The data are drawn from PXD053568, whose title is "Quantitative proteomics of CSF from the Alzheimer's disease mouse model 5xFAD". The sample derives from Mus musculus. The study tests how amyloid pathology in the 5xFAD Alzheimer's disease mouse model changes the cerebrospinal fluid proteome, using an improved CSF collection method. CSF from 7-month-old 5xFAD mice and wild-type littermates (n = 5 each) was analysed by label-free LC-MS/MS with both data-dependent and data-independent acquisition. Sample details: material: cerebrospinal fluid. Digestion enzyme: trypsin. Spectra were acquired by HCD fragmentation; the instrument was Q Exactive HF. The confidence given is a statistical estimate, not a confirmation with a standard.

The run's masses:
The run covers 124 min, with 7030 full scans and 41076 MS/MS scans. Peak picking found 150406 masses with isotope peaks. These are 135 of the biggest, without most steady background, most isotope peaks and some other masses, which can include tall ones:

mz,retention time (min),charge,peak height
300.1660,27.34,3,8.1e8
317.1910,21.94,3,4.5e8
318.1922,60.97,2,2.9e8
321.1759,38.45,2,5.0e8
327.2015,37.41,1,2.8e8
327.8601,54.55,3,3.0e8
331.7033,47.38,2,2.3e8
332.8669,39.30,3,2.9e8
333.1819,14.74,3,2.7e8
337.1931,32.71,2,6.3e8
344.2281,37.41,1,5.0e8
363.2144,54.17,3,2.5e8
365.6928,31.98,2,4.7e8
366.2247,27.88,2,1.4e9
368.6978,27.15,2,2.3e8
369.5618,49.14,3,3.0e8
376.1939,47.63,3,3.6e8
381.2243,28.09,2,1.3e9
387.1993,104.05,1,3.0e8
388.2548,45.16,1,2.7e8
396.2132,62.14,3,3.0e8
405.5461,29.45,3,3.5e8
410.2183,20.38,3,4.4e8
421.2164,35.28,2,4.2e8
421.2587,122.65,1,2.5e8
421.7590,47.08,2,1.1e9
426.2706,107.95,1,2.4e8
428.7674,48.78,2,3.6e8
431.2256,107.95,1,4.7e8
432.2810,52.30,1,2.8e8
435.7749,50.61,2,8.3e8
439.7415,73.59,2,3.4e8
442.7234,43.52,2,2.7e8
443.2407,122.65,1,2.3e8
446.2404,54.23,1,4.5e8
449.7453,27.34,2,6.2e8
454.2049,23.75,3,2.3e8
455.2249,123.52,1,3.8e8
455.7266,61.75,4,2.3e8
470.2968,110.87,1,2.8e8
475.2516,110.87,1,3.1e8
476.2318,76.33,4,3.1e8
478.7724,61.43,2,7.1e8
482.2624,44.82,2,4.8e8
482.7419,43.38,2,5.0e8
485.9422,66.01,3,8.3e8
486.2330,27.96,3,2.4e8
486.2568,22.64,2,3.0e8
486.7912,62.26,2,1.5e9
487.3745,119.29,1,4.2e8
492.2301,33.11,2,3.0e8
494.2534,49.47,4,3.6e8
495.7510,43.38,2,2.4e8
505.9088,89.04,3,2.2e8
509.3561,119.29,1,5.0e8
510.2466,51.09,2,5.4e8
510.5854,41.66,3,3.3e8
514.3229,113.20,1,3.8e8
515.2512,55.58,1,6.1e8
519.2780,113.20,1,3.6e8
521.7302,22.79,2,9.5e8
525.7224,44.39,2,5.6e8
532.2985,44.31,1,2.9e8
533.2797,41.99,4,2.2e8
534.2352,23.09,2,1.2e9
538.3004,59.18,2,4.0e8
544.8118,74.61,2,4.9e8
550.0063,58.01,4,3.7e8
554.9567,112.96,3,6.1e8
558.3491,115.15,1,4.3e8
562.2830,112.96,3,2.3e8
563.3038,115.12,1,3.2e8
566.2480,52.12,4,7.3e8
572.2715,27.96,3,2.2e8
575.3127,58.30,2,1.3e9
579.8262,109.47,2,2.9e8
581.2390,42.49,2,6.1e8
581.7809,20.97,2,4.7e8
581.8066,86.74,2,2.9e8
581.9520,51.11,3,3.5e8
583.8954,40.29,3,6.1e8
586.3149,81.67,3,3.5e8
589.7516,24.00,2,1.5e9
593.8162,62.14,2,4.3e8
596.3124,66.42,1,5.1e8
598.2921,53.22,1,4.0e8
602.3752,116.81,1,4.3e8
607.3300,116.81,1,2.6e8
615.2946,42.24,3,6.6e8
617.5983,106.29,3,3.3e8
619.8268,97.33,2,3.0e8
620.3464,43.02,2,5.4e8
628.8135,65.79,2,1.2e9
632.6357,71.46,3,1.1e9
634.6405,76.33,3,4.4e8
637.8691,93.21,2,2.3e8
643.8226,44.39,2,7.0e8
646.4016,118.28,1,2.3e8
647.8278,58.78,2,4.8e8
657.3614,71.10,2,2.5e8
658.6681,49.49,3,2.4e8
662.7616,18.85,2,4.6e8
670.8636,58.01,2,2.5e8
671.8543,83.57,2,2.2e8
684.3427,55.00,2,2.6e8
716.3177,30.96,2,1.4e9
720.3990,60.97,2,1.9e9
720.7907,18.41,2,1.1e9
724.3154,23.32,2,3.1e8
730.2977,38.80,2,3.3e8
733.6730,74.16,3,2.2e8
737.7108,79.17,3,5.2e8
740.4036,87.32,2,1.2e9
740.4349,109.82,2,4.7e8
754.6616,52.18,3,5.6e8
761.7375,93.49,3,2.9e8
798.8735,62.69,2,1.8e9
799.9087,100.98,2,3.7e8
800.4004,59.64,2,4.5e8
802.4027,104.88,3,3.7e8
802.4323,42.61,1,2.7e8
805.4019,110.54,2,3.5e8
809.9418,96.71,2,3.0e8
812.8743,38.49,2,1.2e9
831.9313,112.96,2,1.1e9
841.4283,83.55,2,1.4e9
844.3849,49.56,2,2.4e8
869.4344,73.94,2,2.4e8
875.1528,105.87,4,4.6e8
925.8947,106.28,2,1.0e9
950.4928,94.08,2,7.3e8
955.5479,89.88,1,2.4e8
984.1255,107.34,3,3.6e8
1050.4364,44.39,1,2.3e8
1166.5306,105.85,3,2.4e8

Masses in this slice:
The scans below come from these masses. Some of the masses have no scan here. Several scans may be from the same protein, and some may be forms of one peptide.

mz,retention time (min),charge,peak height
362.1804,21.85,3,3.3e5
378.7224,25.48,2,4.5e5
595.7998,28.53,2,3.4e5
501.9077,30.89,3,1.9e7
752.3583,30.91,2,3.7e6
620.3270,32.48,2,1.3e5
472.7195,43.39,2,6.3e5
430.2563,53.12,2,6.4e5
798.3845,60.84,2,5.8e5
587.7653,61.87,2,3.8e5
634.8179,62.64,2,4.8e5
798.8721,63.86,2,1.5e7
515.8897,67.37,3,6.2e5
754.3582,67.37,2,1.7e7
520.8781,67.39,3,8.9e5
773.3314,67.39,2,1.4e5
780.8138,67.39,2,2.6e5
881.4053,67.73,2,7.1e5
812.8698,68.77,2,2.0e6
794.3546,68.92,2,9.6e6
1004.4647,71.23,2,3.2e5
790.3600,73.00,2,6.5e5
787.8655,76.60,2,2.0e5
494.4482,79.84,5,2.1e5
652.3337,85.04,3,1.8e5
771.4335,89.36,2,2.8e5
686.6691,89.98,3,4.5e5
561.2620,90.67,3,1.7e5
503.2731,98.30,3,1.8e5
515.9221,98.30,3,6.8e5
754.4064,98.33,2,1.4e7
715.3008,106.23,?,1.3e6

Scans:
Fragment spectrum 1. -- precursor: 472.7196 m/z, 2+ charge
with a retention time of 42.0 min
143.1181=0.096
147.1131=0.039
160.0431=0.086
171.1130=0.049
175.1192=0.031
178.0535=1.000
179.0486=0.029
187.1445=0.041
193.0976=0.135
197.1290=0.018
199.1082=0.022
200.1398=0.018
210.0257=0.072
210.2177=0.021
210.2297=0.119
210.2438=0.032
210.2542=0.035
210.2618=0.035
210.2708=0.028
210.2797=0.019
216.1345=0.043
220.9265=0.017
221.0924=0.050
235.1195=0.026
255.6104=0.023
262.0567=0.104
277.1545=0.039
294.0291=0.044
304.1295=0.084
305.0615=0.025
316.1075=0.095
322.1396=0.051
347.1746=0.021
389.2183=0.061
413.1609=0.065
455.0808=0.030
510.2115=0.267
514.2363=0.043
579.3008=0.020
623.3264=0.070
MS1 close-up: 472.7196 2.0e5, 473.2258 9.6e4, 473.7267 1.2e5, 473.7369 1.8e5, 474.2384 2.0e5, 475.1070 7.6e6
Sequence: GYTLPPHC[+57.0215] - 99%
Protein: Creatine kinase M-type (Ckm, P07310)
Marked peaks: [(179.0486, "y1+"), (316.1075, "y2+"), (413.1609, "y3+"), (510.2115, "y4+"), (255.6104, "y4++"), (221.0924, "b2+"), (322.1396, "b3+"), (304.1295, "b3-H2O+"), (193.0976, "a2+")]

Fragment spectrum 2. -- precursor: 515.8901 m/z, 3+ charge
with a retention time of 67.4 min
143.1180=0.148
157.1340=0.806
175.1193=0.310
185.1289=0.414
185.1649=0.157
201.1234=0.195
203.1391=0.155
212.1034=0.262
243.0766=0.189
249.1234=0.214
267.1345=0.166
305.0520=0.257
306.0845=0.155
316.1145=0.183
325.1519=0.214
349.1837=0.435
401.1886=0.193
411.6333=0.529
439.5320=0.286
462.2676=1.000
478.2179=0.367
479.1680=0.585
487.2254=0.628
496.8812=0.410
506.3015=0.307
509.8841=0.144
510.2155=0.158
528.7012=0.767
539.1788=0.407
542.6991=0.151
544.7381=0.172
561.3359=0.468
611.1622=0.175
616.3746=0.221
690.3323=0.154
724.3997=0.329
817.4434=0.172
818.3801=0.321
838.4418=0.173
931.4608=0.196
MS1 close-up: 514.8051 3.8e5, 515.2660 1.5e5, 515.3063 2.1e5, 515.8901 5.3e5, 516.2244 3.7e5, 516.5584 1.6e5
Sequence: GGDDLDPNYVLSSR, carrying a calcium ion in place of two protons (+37.947 Da) at an undetermined site - 90%
Protein: Creatine kinase M-type (Ckm, P07310) (or a close relative)
Marked peaks: [(175.1193, "y1+"), (349.1837, "y3+"), (462.2676, "y4+"), (561.3359, "y5+"), (724.3997, "y6+"), (838.4418, "y7+"), (544.7381, "y9++"), (439.5320, "y11+++"), (496.8812, "y13+++"), (611.1622, "b6+"), (509.8841, "prec-H2O+++"), (510.2155, "prec-NH3+++")]

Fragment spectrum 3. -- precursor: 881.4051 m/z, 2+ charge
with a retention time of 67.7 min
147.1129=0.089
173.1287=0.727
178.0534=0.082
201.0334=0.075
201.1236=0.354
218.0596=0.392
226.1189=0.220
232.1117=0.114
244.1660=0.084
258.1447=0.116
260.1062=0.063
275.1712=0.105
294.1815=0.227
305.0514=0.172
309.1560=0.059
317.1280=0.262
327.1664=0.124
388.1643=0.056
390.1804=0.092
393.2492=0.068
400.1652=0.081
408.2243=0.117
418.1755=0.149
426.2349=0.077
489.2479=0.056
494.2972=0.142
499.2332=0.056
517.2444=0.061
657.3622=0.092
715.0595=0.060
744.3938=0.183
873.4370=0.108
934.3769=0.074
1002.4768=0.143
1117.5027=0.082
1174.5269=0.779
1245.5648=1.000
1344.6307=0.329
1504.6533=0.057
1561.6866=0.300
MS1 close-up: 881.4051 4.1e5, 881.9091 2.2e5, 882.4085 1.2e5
Sequence: TVGC[+57.0215]VAGDEESYTVFK - 99%
Protein: Creatine kinase M-type (Ckm, P07310)
Marked peaks: [(147.1129, "y1+"), (294.1815, "y2+"), (393.2492, "y3+"), (494.2972, "y4+"), (657.3622, "y5+"), (744.3938, "y6+"), (873.4370, "y7+"), (1002.4768, "y8+"), (1117.5027, "y9+"), (1174.5269, "y10+"), (1245.5648, "y11+"), (1344.6307, "y12+"), (1504.6533, "y13+"), (1561.6866, "y14+"), (201.1236, "b2+"), (258.1447, "b3+"), (418.1755, "b4+"), (517.2444, "b5+"), (400.1652, "b4-H2O+"), (499.2332, "b5-H2O+"), (173.1287, "a2+"), (390.1804, "a4+"), (489.2479, "a5+"), (218.0596, "GC[+57.0215] internal"), (232.1117, "C[+57.0215]V-CO internal"), (260.1062, "C[+57.0215]V internal"), (317.1280, "VGC[+57.0215] internal"), (388.1643, "GC[+57.0215]VA internal")]

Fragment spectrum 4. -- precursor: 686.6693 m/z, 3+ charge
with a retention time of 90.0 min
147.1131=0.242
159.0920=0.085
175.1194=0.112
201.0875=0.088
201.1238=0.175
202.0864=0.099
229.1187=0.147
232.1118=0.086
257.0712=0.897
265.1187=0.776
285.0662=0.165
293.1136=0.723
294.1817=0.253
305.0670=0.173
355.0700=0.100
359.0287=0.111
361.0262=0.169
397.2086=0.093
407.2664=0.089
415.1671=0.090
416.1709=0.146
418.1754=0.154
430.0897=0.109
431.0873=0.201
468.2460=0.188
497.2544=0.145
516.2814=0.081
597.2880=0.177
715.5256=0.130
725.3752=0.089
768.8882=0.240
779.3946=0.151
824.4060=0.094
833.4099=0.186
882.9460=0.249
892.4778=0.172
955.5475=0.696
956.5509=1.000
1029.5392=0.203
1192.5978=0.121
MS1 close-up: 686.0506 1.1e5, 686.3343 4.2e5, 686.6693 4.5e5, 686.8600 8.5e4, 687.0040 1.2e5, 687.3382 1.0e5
Sequence: YEVESSGLYHIDQEIFK as its M+1 isotope - 99%
Protein: Alpha-2,8-sialyltransferase 8E (St8sia5, P70126)
Marked peaks: [(147.1131, "y1+"), (294.1817, "y2+"), (407.2664, "y3+"), (779.3946, "y6+"), (892.4778, "y7+"), (1029.5392, "y8+"), (1192.5978, "y9+"), (725.3752, "y12++"), (768.8882, "y13++"), (833.4099, "y14++"), (882.9460, "y15++"), (293.1136, "b2+"), (824.4060, "y14-H2O++"), (265.1187, "a2+")]

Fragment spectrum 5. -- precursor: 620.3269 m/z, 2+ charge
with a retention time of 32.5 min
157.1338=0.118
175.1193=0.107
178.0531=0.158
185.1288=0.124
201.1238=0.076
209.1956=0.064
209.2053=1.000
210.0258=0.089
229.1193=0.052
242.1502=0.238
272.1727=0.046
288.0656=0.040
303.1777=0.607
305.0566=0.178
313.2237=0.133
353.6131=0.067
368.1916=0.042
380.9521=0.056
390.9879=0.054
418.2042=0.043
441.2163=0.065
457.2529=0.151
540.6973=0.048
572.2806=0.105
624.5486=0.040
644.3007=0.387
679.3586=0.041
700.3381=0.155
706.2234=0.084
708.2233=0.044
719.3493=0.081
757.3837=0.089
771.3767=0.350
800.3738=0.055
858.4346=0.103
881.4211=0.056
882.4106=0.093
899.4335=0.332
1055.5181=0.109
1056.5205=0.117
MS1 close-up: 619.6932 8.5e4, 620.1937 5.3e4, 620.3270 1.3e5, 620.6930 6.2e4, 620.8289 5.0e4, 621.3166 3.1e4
Sequence: ALGVQAQDANPR - 99%
Protein: Plexin-B3 (Plxnb3, Q9QY40)
Marked peaks: [(175.1193, "y1+"), (272.1727, "y2+"), (457.2529, "y4+"), (572.2806, "y5+"), (700.3381, "y6+"), (771.3767, "y7+"), (899.4335, "y8+"), (1055.5181, "y10+"), (185.1288, "b2+"), (242.1502, "b3+"), (881.4211, "y8-H2O+"), (882.4106, "y8-NH3+"), (441.2163, "y8-H2O++"), (157.1338, "a2+"), (1056.5205, "y10+ isotope")]

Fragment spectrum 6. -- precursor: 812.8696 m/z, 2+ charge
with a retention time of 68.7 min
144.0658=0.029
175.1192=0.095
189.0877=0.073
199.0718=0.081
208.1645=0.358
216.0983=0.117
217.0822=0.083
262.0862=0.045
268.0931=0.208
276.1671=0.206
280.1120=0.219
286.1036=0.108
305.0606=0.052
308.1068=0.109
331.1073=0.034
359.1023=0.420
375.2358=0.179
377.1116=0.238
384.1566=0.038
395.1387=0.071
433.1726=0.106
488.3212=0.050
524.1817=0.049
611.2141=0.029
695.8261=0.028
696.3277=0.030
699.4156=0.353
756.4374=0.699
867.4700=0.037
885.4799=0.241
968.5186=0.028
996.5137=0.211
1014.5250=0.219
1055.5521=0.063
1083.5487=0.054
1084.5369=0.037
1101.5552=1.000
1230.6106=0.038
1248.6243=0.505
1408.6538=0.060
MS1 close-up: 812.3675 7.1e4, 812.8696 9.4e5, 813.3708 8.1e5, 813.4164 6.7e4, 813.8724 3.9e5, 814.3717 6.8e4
Sequence: DTC[+57.0215]FST[+27.9949]EGPNLVTR - 90%
Protein: Albumin (Alb, P07724)
Marked peaks: [(175.1192, "y1+"), (276.1671, "y2+"), (375.2358, "y3+"), (488.3212, "y4+"), (699.4156, "y6+"), (756.4374, "y7+"), (885.4799, "y8+"), (1014.5250, "y9+"), (1101.5552, "y10+"), (1248.6243, "y11+"), (1408.6538, "y12+"), (217.0822, "b2+"), (377.1116, "b3+"), (524.1817, "b4+"), (611.2141, "b5+"), (867.4700, "y8-H2O+"), (996.5137, "y9-H2O+"), (1083.5487, "y10-H2O+"), (1084.5369, "y10-NH3+"), (1230.6106, "y11-H2O+"), (695.8261, "y12-H2O++"), (199.0718, "b2-H2O+"), (359.1023, "b3-H2O+"), (189.0877, "a2+"), (262.0862, "TC[+57.0215] internal"), (280.1120, "C[+57.0215]F-CO internal"), (308.1068, "C[+57.0215]F internal"), (395.1387, "C[+57.0215]FS internal"), (696.3277, "y12-H2O++ isotope")]

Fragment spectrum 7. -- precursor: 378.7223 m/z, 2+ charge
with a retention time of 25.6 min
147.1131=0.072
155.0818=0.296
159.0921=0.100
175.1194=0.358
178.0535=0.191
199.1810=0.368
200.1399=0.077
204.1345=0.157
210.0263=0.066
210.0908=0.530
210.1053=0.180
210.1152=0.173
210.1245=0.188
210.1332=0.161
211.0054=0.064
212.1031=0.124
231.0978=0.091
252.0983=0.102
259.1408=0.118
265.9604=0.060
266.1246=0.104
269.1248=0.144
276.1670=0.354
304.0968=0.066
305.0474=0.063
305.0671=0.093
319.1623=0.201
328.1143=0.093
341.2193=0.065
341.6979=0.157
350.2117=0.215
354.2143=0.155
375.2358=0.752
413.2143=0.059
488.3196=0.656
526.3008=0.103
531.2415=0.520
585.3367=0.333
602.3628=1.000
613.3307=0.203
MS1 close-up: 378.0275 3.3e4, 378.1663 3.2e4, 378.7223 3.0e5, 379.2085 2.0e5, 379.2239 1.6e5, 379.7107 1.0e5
Relative to scan 6, this peptide measures about 868.29 Da lighter. The peaks in common include that scan's y1+, y2+, y3+ and y4+.
Sequence: GPNLVTR - 99%
Protein: Albumin (Alb, P07724)
Marked peaks: [(175.1194, "y1+"), (276.1670, "y2+"), (375.2358, "y3+"), (488.3196, "y4+"), (602.3628, "y5+"), (350.2117, "y6++"), (155.0818, "b2+"), (269.1248, "b3+"), (259.1408, "y2-NH3+"), (585.3367, "y5-NH3+"), (341.6979, "y6-NH3++"), (252.0983, "b3-NH3+"), (212.1031, "PN internal")]

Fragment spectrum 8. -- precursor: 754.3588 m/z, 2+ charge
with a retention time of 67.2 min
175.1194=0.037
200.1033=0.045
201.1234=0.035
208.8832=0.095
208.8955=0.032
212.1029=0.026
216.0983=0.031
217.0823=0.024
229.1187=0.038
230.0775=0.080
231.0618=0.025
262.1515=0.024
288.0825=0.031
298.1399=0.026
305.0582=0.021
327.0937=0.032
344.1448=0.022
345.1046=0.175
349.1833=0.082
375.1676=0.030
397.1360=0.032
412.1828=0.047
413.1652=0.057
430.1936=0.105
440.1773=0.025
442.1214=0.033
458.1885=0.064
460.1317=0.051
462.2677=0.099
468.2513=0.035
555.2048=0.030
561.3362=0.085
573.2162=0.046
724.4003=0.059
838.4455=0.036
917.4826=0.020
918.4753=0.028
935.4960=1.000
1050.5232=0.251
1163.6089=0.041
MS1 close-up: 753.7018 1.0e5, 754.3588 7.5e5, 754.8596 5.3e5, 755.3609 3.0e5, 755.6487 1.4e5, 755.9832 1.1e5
Compared with scan 2, this peptide measures about 37.95 Da lighter. The peaks in common include scan 2's y1+, y3+, y4+, y5+, y6+ and y7+. Shifted by that mass: scan 2's b6+ to 573.2162.
Sequence: GGDDLDPNYVLSSR - 99%
Protein: Creatine kinase M-type (Ckm, P07310) (or a close relative)
Marked peaks: [(175.1194, "y1+"), (262.1515, "y2+"), (349.1833, "y3+"), (462.2677, "y4+"), (561.3362, "y5+"), (724.4003, "y6+"), (838.4455, "y7+"), (935.4960, "y8+"), (468.2513, "y8++"), (1050.5232, "y9+"), (1163.6089, "y10+"), (230.0775, "b3+"), (345.1046, "b4+"), (458.1885, "b5+"), (573.2162, "b6+"), (917.4826, "y8-H2O+"), (918.4753, "y8-NH3+"), (327.0937, "b4-H2O+"), (440.1773, "b5-H2O+"), (555.2048, "b6-H2O+"), (430.1936, "a5+"), (201.1234, "LS internal"), (212.1029, "PN internal"), (229.1187, "DL internal"), (231.0618, "DD internal"), (288.0825, "GDD internal"), (344.1448, "DDL internal"), (375.1676, "PNY internal")]

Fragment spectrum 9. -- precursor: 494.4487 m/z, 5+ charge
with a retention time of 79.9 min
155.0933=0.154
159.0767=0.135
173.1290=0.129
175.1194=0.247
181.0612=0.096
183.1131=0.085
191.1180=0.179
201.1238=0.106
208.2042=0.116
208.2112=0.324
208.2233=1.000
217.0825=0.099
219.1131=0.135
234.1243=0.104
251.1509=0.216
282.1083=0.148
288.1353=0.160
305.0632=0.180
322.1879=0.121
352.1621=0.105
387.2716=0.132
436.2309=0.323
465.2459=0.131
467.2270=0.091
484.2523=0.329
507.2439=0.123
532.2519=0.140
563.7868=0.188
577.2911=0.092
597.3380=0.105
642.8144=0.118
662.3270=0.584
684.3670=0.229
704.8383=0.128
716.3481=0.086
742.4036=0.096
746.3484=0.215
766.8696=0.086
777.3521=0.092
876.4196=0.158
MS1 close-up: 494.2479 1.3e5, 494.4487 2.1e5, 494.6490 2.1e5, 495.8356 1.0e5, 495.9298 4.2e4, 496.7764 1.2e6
Sequence: no confident match

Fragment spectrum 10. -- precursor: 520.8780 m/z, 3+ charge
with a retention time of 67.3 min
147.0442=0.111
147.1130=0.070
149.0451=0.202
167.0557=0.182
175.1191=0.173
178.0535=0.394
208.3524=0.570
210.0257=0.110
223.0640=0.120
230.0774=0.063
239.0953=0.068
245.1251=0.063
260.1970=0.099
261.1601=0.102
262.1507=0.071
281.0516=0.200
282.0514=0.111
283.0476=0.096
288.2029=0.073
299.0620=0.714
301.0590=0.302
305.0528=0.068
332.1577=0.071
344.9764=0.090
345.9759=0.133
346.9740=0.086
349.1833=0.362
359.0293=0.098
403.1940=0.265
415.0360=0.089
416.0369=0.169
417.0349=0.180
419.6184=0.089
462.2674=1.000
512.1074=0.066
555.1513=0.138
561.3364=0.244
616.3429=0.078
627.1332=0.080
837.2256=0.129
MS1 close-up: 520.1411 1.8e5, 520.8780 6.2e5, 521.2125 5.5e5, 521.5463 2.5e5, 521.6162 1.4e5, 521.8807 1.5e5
Against scan 8, the neutral mass is about 52.91 Da heavier. Shared peaks include that scan's b3+, y1+, y2+, y3+, y4+ and y5+.
Sequence: GGDDLDPNYVLSSR, carrying an iron(III) ion in place of three protons (+52.911 Da) at an undetermined site - 90%
Protein: Creatine kinase M-type (Ckm, P07310) (or a close relative)
Marked peaks: [(175.1191, "y1+"), (262.1507, "y2+"), (349.1833, "y3+"), (462.2674, "y4+"), (561.3364, "y5+"), (230.0774, "b3+"), (837.2256, "b8+"), (245.1251, "y2-NH3+"), (332.1577, "y3-NH3+")]

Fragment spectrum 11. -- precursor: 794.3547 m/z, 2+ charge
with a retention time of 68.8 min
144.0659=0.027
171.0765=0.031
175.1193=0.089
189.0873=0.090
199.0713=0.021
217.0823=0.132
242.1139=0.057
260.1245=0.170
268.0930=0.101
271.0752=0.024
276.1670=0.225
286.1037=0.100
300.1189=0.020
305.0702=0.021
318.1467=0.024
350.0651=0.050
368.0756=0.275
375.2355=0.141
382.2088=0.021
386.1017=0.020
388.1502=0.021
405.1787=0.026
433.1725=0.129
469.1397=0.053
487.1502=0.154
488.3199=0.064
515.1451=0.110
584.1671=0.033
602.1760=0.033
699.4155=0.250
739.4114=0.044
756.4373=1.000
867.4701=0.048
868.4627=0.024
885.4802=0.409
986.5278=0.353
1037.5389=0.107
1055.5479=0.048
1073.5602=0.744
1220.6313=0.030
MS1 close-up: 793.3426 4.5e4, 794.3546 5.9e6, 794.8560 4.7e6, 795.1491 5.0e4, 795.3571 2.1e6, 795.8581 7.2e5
Relative to scan 6, the neutral mass is about 37.03 Da lighter. Recurring here: that scan's b2+, y1+, y2+, y3+, y4+, y6+, y7+ and y8+.
Sequence: DTC[+47.9847]FSTEGPNLVTR - 90%
Protein: Albumin (Alb, P07724)
Marked peaks: [(175.1193, "y1+"), (276.1670, "y2+"), (375.2355, "y3+"), (488.3199, "y4+"), (699.4155, "y6+"), (756.4373, "y7+"), (885.4802, "y8+"), (986.5278, "y9+"), (1073.5602, "y10+"), (1220.6313, "y11+"), (217.0823, "b2+"), (368.0756, "b3+"), (515.1451, "b4+"), (602.1760, "b5+"), (739.4114, "y7-NH3+"), (867.4701, "y8-H2O+"), (1055.5479, "y10-H2O+"), (199.0713, "b2-H2O+"), (350.0651, "b3-H2O+"), (584.1671, "b5-H2O+"), (189.0873, "a2+"), (487.1502, "a4+"), (382.2088, "GPNL internal"), (386.1017, "C[+47.9847]FS internal")]

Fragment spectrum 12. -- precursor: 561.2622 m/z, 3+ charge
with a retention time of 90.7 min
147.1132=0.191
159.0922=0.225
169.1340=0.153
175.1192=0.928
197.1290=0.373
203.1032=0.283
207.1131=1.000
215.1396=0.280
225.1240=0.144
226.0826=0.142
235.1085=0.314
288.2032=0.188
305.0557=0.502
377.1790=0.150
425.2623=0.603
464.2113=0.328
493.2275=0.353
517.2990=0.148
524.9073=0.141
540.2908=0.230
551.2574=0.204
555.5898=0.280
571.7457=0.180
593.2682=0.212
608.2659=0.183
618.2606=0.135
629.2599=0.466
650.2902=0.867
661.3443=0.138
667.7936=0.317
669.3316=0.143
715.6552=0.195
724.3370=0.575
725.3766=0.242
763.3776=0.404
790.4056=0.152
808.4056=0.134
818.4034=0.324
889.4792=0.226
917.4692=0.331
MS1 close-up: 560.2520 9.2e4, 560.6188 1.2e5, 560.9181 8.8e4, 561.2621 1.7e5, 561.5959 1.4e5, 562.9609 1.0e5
Sequence: SFLVWVNEEDHLR, carrying a calcium ion in place of two protons (+37.947 Da) at an undetermined site - 90%
Protein: Creatine kinase M-type (Ckm, P07310)
Marked peaks: [(175.1192, "y1+"), (288.2032, "y2+"), (425.2623, "y3+"), (540.2908, "y4+"), (669.3316, "y5+"), (618.2606, "y9++"), (667.7936, "y10++"), (724.3370, "y11++"), (235.1085, "b2+"), (207.1131, "a2+"), (555.5898, "prec-NH3+++"), (159.0922, "imm. W")]

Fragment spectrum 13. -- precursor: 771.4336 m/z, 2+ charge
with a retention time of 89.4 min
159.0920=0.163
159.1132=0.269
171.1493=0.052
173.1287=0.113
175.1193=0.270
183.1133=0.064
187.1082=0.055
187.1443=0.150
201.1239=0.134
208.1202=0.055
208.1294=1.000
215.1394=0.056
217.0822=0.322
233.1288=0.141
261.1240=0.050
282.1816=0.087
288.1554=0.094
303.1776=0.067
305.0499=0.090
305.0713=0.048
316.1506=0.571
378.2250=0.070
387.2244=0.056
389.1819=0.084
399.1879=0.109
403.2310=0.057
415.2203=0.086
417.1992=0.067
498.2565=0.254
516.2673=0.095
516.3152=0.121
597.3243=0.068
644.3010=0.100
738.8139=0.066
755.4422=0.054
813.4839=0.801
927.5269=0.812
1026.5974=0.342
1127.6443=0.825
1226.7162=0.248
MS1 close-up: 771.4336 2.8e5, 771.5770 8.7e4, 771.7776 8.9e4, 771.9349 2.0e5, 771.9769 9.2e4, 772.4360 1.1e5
Sequence: TDVVTVNPSIIIDR - 99%
Protein: Alpha-2,8-sialyltransferase 8E (St8sia5, P70126)
Marked peaks: [(175.1193, "y1+"), (403.2310, "y3+"), (516.3152, "y4+"), (813.4839, "y7+"), (927.5269, "y8+"), (1026.5974, "y9+"), (1127.6443, "y10+"), (1226.7162, "y11+"), (217.0822, "b2+"), (316.1506, "b3+"), (415.2203, "b4+"), (516.2673, "b5+"), (498.2565, "b5-H2O+"), (597.3243, "b6-H2O+"), (288.1554, "a3+"), (387.2244, "a4+"), (173.1287, "VT-CO internal"), (183.1133, "VT-H2O internal"), (201.1239, "VT internal")]

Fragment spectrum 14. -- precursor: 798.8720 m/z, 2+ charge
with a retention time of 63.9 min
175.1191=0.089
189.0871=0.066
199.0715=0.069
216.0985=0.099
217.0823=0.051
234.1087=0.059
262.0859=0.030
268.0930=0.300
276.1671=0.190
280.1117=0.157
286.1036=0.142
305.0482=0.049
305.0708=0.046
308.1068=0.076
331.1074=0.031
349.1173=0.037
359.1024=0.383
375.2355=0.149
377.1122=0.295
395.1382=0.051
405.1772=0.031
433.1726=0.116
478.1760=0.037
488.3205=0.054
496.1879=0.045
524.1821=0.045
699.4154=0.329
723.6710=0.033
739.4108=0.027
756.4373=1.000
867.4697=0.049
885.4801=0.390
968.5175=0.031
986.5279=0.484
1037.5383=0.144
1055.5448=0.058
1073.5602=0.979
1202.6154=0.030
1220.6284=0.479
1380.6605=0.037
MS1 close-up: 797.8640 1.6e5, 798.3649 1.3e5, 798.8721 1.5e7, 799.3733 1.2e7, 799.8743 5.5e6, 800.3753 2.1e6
Compared with scan 11, the neutral mass is about 9.03 Da heavier. Recurring here: scan 11's y3+, y4+, y6+, y7+, y8+, y9+, y10+ and y11+. Shifted by that mass: scan 11's b3+ to 377.1122, b4+ to 524.1821.
Sequence: DTC[+57.0215]FSTEGPNLVTR - 99%
Protein: Albumin (Alb, P07724)
Marked peaks: [(175.1191, "y1+"), (276.1671, "y2+"), (375.2355, "y3+"), (488.3205, "y4+"), (699.4154, "y6+"), (756.4373, "y7+"), (885.4801, "y8+"), (986.5279, "y9+"), (1073.5602, "y10+"), (1220.6284, "y11+"), (1380.6605, "y12+"), (217.0823, "b2+"), (377.1122, "b3+"), (524.1821, "b4+"), (739.4108, "y7-NH3+"), (867.4697, "y8-H2O+"), (968.5175, "y9-H2O+"), (1055.5448, "y10-H2O+"), (1202.6154, "y11-H2O+"), (199.0715, "b2-H2O+"), (359.1024, "b3-H2O+"), (189.0871, "a2+"), (349.1173, "a3+"), (496.1879, "a4+"), (262.0859, "TC[+57.0215] internal"), (280.1117, "C[+57.0215]F-CO internal"), (308.1068, "C[+57.0215]F internal"), (395.1382, "C[+57.0215]FS internal")]

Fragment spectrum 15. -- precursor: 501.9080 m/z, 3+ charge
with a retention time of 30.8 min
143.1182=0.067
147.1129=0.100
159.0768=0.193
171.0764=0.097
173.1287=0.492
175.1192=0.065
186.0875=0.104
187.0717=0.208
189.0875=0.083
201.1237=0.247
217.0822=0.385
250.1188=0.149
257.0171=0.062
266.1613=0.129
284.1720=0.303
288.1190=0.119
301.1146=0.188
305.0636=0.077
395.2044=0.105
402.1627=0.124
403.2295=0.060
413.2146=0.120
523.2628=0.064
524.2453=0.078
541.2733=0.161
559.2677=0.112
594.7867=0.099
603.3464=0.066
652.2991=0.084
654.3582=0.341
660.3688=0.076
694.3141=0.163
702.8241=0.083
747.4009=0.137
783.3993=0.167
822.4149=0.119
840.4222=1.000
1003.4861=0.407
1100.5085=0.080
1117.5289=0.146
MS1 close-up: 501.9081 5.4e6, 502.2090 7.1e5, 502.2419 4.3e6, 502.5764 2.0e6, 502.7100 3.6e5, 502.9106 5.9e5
Sequence: VTDANYGELQEHK - 99%
Protein: V-set and transmembrane domain-containing protein 2A (Vstm2a, Q8R0A6)
Marked peaks: [(147.1129, "y1+"), (284.1720, "y2+"), (413.2146, "y3+"), (541.2733, "y4+"), (654.3582, "y5+"), (783.3993, "y6+"), (840.4222, "y7+"), (1003.4861, "y8+"), (1117.5289, "y9+"), (559.2677, "y9++"), (594.7867, "y10++"), (652.2991, "y11++"), (702.8241, "y12++"), (201.1237, "b2+"), (266.1613, "y2-H2O+"), (395.2044, "y3-H2O+"), (523.2628, "y4-H2O+"), (524.2453, "y4-NH3+"), (822.4149, "y7-H2O+"), (1100.5085, "y9-NH3+"), (694.3141, "y12-NH3++"), (173.1287, "a2+"), (159.0768, "DA-CO internal"), (186.0875, "AN internal"), (187.0717, "DA internal"), (189.0875, "TD-CO internal"), (217.0822, "TD internal"), (288.1190, "TDA internal"), (301.1146, "DAN internal"), (402.1627, "TDAN internal")]

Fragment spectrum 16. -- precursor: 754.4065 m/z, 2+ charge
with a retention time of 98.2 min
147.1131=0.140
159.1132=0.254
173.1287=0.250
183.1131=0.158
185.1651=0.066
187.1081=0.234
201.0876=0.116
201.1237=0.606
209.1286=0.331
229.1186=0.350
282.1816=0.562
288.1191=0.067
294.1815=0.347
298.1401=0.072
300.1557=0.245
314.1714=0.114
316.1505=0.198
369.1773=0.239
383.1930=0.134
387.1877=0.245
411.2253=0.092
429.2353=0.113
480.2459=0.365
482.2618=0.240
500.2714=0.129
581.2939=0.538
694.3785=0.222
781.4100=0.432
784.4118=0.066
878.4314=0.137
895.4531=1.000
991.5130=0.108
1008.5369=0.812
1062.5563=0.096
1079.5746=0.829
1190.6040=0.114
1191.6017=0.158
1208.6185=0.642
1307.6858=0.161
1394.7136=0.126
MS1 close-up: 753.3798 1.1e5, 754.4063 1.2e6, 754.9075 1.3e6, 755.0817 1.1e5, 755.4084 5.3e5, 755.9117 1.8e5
Sequence: LSVEALNSLTGEFK - 99%
Protein: Creatine kinase M-type (Ckm, P07310)
Marked peaks: [(147.1131, "y1+"), (294.1815, "y2+"), (480.2459, "y4+"), (581.2939, "y5+"), (694.3785, "y6+"), (781.4100, "y7+"), (895.4531, "y8+"), (1008.5369, "y9+"), (1079.5746, "y10+"), (1208.6185, "y11+"), (1307.6858, "y12+"), (1394.7136, "y13+"), (201.1237, "b2+"), (429.2353, "b4+"), (500.2714, "b5+"), (878.4314, "y8-NH3+"), (991.5130, "y9-NH3+"), (1062.5563, "y10-NH3+"), (1190.6040, "y11-H2O+"), (1191.6017, "y11-NH3+"), (183.1131, "b2-H2O+"), (282.1816, "b3-H2O+"), (411.2253, "b4-H2O+"), (482.2618, "b5-H2O+"), (173.1287, "a2+"), (159.1132, "SV-CO internal"), (187.1081, "SV internal"), (201.0876, "EA internal"), (229.1186, "VE internal"), (288.1191, "TGE internal"), (298.1401, "SVE-H2O internal"), (300.1557, "VEA internal"), (314.1714, "EAL internal"), (316.1505, "SVE internal"), (387.1877, "SVEA internal")]

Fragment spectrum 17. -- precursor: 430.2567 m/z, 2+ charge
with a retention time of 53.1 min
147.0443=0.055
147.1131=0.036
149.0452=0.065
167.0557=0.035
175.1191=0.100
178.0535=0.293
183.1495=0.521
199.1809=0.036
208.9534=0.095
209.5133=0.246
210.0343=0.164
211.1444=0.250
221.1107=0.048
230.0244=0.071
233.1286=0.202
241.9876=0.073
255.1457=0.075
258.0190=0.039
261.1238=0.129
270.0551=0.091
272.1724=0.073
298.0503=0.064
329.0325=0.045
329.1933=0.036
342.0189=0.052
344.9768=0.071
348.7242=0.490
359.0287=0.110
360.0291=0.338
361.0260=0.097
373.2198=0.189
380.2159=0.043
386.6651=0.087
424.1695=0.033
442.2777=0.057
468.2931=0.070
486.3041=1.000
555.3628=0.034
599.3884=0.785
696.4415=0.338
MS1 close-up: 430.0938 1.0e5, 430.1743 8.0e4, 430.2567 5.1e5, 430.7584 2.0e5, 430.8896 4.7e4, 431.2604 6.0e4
Sequence: YPIITPR - 99%
Protein: Aggrecan core protein (Acan, Q61282) (or a close relative)
Marked peaks: [(175.1191, "y1+"), (272.1724, "y2+"), (373.2198, "y3+"), (486.3041, "y4+"), (599.3884, "y5+"), (696.4415, "y6+"), (348.7242, "y6++"), (261.1238, "b2+"), (255.1457, "y2-NH3+"), (468.2931, "y4-H2O+"), (233.1286, "a2+"), (183.1495, "PI-CO internal"), (211.1444, "PI internal")]

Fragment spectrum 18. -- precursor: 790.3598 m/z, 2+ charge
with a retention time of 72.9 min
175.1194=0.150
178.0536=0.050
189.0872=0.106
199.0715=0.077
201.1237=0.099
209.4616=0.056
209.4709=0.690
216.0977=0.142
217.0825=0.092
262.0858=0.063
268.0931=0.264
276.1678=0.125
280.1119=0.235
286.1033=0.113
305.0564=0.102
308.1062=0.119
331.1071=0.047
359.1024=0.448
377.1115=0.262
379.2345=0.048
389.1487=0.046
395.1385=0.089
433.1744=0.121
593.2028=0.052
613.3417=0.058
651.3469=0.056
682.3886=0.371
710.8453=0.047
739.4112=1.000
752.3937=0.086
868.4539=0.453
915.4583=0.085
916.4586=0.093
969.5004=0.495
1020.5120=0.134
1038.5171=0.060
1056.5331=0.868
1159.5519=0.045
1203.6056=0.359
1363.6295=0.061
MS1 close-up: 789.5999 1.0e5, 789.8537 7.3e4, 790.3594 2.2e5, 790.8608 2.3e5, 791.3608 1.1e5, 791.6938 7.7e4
Relative to scan 14, this peptide measures about 17.02 Da lighter. Recurring here: scan 14's b2+, b3+, y1+ and y2+. Moved by the same mass: scan 14's y6+ to 682.3886, y7+ to 739.4112, y8+ to 868.4539, y9+ to 969.5004, y10+ to 1056.5331.
Sequence: DTC[+57.0215]FSTEGPN[-17.0265]LVTR - 70%
Protein: Albumin (Alb, P07724), if the peptide is right
Marked peaks: [(175.1194, "y1+"), (276.1678, "y2+"), (682.3886, "y6+"), (739.4112, "y7+"), (868.4539, "y8+"), (969.5004, "y9+"), (1056.5331, "y10+"), (1203.6056, "y11+"), (1363.6295, "y12+"), (217.0825, "b2+"), (377.1115, "b3+"), (1038.5171, "y10-H2O+"), (199.0715, "b2-H2O+"), (359.1024, "b3-H2O+"), (593.2028, "b5-H2O+"), (189.0872, "a2+"), (201.1237, "VT internal"), (262.0858, "TC[+57.0215] internal"), (280.1119, "C[+57.0215]F-CO internal"), (308.1062, "C[+57.0215]F internal"), (395.1385, "C[+57.0215]FS internal")]

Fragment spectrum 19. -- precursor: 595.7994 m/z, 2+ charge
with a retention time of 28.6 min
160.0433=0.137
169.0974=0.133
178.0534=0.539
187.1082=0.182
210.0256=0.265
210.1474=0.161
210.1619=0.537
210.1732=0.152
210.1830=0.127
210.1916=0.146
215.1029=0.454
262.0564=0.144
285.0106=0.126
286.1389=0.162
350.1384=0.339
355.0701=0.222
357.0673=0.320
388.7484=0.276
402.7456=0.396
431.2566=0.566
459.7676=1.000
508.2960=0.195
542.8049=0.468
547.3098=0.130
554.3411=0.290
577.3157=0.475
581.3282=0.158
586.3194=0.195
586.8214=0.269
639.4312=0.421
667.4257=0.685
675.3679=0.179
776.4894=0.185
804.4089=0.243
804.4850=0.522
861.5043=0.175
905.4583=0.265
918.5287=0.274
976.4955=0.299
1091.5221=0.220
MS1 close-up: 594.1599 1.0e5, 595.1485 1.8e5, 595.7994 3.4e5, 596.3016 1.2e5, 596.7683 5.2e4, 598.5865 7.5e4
Sequence: VDATEQTDLAK - 99%
Protein: Protein disulfide-isomerase A4 (Pdia4, P08003)
Marked peaks: [(547.3098, "y5+"), (675.3679, "y6+"), (804.4089, "y7+"), (905.4583, "y8+"), (976.4955, "y9+"), (1091.5221, "y10+"), (215.1029, "b2+"), (286.1389, "b3+"), (187.1082, "a2+")]

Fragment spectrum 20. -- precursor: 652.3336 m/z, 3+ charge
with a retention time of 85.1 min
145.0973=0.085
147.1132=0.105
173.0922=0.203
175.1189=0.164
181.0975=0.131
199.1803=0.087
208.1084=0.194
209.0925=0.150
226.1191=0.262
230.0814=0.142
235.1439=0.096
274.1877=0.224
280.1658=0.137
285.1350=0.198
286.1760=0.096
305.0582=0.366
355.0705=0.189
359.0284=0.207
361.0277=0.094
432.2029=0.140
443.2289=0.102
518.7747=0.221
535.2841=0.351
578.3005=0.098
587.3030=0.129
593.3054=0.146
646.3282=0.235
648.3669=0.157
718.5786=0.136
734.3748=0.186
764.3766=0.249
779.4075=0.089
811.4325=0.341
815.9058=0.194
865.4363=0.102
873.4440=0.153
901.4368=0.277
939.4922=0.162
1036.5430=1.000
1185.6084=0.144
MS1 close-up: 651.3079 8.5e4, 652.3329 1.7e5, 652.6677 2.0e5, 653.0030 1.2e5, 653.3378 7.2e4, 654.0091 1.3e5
Sequence: QPVYFFHPQYLSSVSR - 99%
Protein: Alpha-2,8-sialyltransferase 8E (St8sia5, P70126)
Marked peaks: [(175.1189, "y1+"), (535.2841, "y5+"), (648.3669, "y6+"), (811.4325, "y7+"), (939.4922, "y8+"), (1036.5430, "y9+"), (518.7747, "y9++"), (587.3030, "y10++"), (734.3748, "y12++"), (815.9058, "y13++"), (865.4363, "y14++"), (226.1191, "b2+"), (578.3005, "y10-H2O++"), (208.1084, "b2-H2O+"), (209.0925, "b2-NH3+"), (764.3766, "b6-H2O+"), (901.4368, "b7-H2O+"), (646.3282, "prec-H2O+++"), (285.1350, "FH internal"), (432.2029, "FFH internal")]

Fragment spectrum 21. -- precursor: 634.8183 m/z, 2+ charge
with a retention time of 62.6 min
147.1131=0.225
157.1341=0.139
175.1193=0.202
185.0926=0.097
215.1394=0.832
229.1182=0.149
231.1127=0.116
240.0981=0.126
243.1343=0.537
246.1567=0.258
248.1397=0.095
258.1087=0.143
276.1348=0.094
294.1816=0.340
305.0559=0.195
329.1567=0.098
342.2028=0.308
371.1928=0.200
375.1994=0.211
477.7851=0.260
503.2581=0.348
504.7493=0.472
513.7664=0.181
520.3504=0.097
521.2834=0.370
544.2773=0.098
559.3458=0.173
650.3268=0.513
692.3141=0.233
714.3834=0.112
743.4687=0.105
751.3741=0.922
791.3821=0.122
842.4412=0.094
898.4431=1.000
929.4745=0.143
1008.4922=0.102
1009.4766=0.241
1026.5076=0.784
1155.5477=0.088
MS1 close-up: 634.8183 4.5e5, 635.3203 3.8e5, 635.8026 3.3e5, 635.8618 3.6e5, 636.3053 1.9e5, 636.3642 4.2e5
Sequence: LEQFTFQEAR - 99%
Protein: Aggrecan core protein (Acan, Q61282)
Marked peaks: [(175.1193, "y1+"), (246.1567, "y2+"), (375.1994, "y3+"), (503.2581, "y4+"), (650.3268, "y5+"), (751.3741, "y6+"), (898.4431, "y7+"), (1026.5076, "y8+"), (1155.5477, "y9+"), (243.1343, "b2+"), (371.1928, "b3+"), (1008.4922, "y8-H2O+"), (1009.4766, "y8-NH3+"), (504.7493, "y8-H2O++"), (215.1394, "a2+"), (240.0981, "EQ-H2O internal"), (248.1397, "QF-CO internal"), (258.1087, "EQ internal"), (276.1348, "QF internal")]

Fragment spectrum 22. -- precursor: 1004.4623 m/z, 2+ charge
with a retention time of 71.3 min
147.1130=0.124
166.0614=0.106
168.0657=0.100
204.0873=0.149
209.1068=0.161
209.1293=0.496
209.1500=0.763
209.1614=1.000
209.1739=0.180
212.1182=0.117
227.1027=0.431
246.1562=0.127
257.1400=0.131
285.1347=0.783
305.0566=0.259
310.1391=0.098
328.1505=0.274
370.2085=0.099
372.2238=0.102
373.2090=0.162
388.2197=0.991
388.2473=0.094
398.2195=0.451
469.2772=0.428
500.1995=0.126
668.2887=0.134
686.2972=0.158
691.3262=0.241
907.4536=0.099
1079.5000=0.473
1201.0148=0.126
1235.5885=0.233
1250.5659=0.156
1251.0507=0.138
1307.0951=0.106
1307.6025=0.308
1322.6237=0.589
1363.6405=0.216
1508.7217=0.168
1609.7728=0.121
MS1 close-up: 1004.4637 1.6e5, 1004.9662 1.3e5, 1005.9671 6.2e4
Sequence: GDPETSVSGVGDDFSGLPSGK - 90%
Protein: Aggrecan core protein (Acan, Q61282)
Marked peaks: [(147.1130, "y1+"), (388.2197, "y4+"), (907.4536, "y9+"), (1079.5000, "y11+"), (1235.5885, "y13+"), (1322.6237, "y14+"), (1508.7217, "y16+"), (1609.7728, "y17+"), (500.1995, "b5+"), (686.2972, "b7+"), (370.2085, "y4-H2O+"), (668.2887, "b7-H2O+"), (310.1391, "PET-H2O internal"), (328.1505, "PET internal")]

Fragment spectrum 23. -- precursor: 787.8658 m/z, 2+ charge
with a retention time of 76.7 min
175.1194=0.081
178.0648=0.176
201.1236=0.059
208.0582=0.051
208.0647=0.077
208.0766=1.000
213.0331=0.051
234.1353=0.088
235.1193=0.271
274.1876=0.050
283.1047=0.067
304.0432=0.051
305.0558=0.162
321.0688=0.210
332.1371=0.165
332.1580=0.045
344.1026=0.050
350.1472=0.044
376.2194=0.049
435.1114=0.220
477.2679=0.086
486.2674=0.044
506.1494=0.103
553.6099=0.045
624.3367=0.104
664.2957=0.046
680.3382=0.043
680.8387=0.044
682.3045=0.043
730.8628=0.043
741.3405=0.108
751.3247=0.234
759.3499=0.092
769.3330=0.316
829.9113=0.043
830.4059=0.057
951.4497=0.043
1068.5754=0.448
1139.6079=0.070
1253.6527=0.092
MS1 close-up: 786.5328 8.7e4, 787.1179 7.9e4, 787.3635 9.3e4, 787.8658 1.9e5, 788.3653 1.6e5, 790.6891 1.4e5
Sequence: C[+57.0215]C[+57.0215]NAPSFLFTTQK as its M+1 isotope - 99%
Protein: Alpha-2,8-sialyltransferase 8E (St8sia5, P70126)
Marked peaks: [(376.2194, "y3+"), (477.2679, "y4+"), (624.3367, "y5+"), (486.2674, "y8++"), (1068.5754, "y9+"), (1139.6079, "y10+"), (1253.6527, "y11+"), (321.0688, "b2+"), (435.1114, "b3+"), (506.1494, "b4+"), (332.1580, "PSF internal")]

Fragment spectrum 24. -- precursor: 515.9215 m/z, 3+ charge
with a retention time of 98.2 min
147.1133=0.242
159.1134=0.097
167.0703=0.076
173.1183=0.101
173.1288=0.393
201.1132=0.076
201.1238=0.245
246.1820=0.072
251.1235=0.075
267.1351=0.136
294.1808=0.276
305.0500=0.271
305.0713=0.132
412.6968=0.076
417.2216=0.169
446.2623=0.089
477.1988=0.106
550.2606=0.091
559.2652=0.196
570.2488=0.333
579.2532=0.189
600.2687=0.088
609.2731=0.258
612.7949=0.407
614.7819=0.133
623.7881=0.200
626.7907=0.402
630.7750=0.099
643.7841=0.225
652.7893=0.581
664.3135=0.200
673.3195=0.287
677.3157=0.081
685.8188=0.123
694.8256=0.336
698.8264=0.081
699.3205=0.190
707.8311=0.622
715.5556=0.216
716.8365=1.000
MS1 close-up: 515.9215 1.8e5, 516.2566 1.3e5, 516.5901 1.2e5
Sequence: LSVEALNSLTGEFK + a calcium ion in place of two protons (+37.947 Da) (site open) - 30%
Protein: Creatine kinase M-type (Ckm, P07310), if the peptide is right
Marked peaks: [(147.1133, "y1+"), (294.1808, "y2+"), (559.2652, "y10++"), (623.7881, "y11++"), (673.3195, "y12++"), (716.8365, "y13++"), (201.1238, "b2+"), (550.2606, "y10-H2O++"), (614.7819, "y11-H2O++"), (664.3135, "y12-H2O++"), (707.8311, "y13-H2O++"), (173.1288, "a2+")]

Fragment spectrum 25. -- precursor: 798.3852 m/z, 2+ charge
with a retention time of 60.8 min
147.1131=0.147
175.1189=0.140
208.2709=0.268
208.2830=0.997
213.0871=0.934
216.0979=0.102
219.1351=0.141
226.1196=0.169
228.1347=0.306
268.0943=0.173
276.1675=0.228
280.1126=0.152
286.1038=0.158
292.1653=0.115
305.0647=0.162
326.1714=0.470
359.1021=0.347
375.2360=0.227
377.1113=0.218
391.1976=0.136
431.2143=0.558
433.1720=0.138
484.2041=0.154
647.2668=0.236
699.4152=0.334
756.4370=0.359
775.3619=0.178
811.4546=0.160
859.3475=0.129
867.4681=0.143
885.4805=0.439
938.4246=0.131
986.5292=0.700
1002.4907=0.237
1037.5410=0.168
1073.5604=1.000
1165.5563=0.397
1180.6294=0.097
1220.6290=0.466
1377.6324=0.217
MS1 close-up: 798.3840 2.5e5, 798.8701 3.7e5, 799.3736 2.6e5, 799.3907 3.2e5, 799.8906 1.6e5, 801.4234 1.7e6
Sequence: LNYKPQEEYPDLS - 85%
Protein: Creatine kinase M-type (Ckm, P07310)
Marked peaks: [(219.1351, "y2+"), (431.2143, "y4+"), (228.1347, "b2+"), (391.1976, "b3+"), (1002.4907, "b8+"), (1165.5563, "b9+"), (1377.6324, "b11+")]

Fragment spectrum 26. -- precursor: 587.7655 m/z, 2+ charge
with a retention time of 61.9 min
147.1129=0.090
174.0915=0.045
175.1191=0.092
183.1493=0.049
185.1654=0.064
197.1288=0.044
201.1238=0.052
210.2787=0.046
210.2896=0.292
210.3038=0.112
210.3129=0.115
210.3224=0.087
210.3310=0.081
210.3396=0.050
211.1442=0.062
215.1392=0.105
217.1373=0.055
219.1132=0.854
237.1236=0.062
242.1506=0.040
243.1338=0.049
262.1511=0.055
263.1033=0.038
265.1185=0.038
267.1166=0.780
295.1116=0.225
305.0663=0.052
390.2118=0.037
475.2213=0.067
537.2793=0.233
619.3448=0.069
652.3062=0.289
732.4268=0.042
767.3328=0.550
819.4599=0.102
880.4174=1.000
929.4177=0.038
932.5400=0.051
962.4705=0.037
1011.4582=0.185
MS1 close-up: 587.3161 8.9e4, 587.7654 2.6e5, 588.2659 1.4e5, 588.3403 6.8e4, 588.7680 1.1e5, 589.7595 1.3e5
Sequence: YMLDDFQSR - 99%
Protein: Alpha-2,8-sialyltransferase 8E (St8sia5, P70126)
Marked peaks: [(175.1191, "y1+"), (262.1511, "y2+"), (390.2118, "y3+"), (537.2793, "y4+"), (652.3062, "y5+"), (767.3328, "y6+"), (880.4174, "y7+"), (1011.4582, "y8+"), (295.1116, "b2+"), (267.1166, "a2+"), (263.1033, "DF internal")]

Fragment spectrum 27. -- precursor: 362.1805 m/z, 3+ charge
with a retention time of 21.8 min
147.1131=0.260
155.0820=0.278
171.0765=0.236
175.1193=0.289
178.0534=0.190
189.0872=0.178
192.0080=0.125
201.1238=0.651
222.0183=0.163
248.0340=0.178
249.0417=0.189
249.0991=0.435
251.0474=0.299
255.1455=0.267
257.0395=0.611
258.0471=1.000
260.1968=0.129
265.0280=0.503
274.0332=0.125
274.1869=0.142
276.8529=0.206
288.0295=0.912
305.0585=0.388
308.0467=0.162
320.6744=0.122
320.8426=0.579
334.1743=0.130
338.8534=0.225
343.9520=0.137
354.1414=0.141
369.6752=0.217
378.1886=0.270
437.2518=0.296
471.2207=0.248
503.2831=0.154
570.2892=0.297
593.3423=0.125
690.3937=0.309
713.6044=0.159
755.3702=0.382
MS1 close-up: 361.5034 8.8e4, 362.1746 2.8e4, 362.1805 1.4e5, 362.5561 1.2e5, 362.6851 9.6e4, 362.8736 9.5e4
Sequence: TDLN[+0.9840]HENLK - 75%
Protein: Creatine kinase M-type (Ckm, P07310), if the peptide is right
Marked peaks: [(147.1131, "y1+"), (260.1968, "y2+"), (503.2831, "y4+"), (320.6744, "y5++"), (755.3702, "y6+"), (378.1886, "y6++"), (369.6752, "y6-NH3++"), (189.0872, "a2+")]

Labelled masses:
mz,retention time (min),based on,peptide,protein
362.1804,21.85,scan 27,TDLN[+0.9840]HENLK (uncertain),"Ckm, if the peptide is right"
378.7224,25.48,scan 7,GPNLVTR,Alb
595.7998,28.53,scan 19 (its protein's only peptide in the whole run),VDATEQTDLAK,Pdia4 (rests on one peptide)
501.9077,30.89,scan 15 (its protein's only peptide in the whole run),VTDANYGELQEHK,Vstm2a (rests on one peptide)
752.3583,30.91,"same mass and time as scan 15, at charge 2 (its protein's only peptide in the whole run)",VTDANYGELQEHK,Vstm2a (rests on one peptide)
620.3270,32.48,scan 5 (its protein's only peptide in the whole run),ALGVQAQDANPR,Plxnb3 (rests on one peptide)
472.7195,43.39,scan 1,GYTLPPHC[+57.0215],Ckm
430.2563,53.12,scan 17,YPIITPR,Acan (or a close relative)
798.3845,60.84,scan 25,LNYKPQEEYPDLS,Ckm
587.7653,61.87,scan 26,YMLDDFQSR,St8sia5
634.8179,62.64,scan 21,LEQFTFQEAR,Acan
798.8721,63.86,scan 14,DTC[+57.0215]FSTEGPNLVTR,Alb
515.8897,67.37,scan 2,"GGDDLDPNYVLSSR, carrying a calcium ion in place of two protons (+37.947 Da) at an undetermined site",Ckm (or a close relative)
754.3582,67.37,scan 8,GGDDLDPNYVLSSR,Ckm (or a close relative)
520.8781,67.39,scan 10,"GGDDLDPNYVLSSR, carrying an iron(III) ion in place of three protons (+52.911 Da) at an undetermined site",Ckm (or a close relative)
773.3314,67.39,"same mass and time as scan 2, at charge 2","GGDDLDPNYVLSSR plus a calcium ion in place of two protons (+37.947 Da), site not determined",Ckm (or a close relative)
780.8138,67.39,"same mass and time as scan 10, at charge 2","GGDDLDPNYVLSSR plus an iron(III) ion in place of three protons (+52.911 Da), site not determined",Ckm (or a close relative)
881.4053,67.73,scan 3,TVGC[+57.0215]VAGDEESYTVFK,Ckm
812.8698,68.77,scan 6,DTC[+57.0215]FST[+27.9949]EGPNLVTR,Alb
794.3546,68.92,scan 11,DTC[+47.9847]FSTEGPNLVTR,Alb
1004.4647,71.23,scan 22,GDPETSVSGVGDDFSGLPSGK,Acan
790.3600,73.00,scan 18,DTC[+57.0215]FSTEGPN[-17.0265]LVTR (uncertain),"Alb, if the peptide is right"
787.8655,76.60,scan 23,C[+57.0215]C[+57.0215]NAPSFLFTTQK as its M+1 isotope,St8sia5
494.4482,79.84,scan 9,unassigned,-
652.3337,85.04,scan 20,QPVYFFHPQYLSSVSR,St8sia5
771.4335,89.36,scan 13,TDVVTVNPSIIIDR,St8sia5
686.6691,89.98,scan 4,YEVESSGLYHIDQEIFK as its M+1 isotope,St8sia5
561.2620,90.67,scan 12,SFLVWVNEEDHLR with a calcium ion in place of two protons (+37.947 Da); the site is not settled,Ckm
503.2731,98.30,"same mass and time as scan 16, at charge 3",LSVEALNSLTGEFK,Ckm
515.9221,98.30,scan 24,"LSVEALNSLTGEFK plus a calcium ion in place of two protons (+37.947 Da), site not determined (only a guess)","Ckm, if the peptide is right"
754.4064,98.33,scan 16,LSVEALNSLTGEFK,Ckm
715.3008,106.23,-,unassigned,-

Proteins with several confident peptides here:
- Scans 1, 2, 3, 8, 10, 12, 16 and 25: 6 peptides of Creatine kinase M-type (Ckm, P07310). These scans cover residues 12-24, 71-86, 117-130, 139-146, 157-170 and 224-236 of its 381 residues. 1 of the peptides could also come from a close relative. Scans 24 and 27 may belong here too.
- Scans 4, 13, 20, 23 and 26: 5 peptides of Alpha-2,8-sialyltransferase 8E (St8sia5, P70126). These scans cover residues 146-158, 168-184, 244-257 and 299-323 of its 412 residues.
- Scans 6, 7, 11 and 14: 2 peptides of Albumin (Alb, P07724). These scans cover residues 589-602 of its 608 residues. Scan 18 may belong here too.
- Scans 17, 21 and 22: 3 peptides of Aggrecan core protein (Acan, Q61282). These scans cover residues 595-604, 643-649 and 1172-1192 of its 2132 residues. 1 of the peptides could also come from a close relative.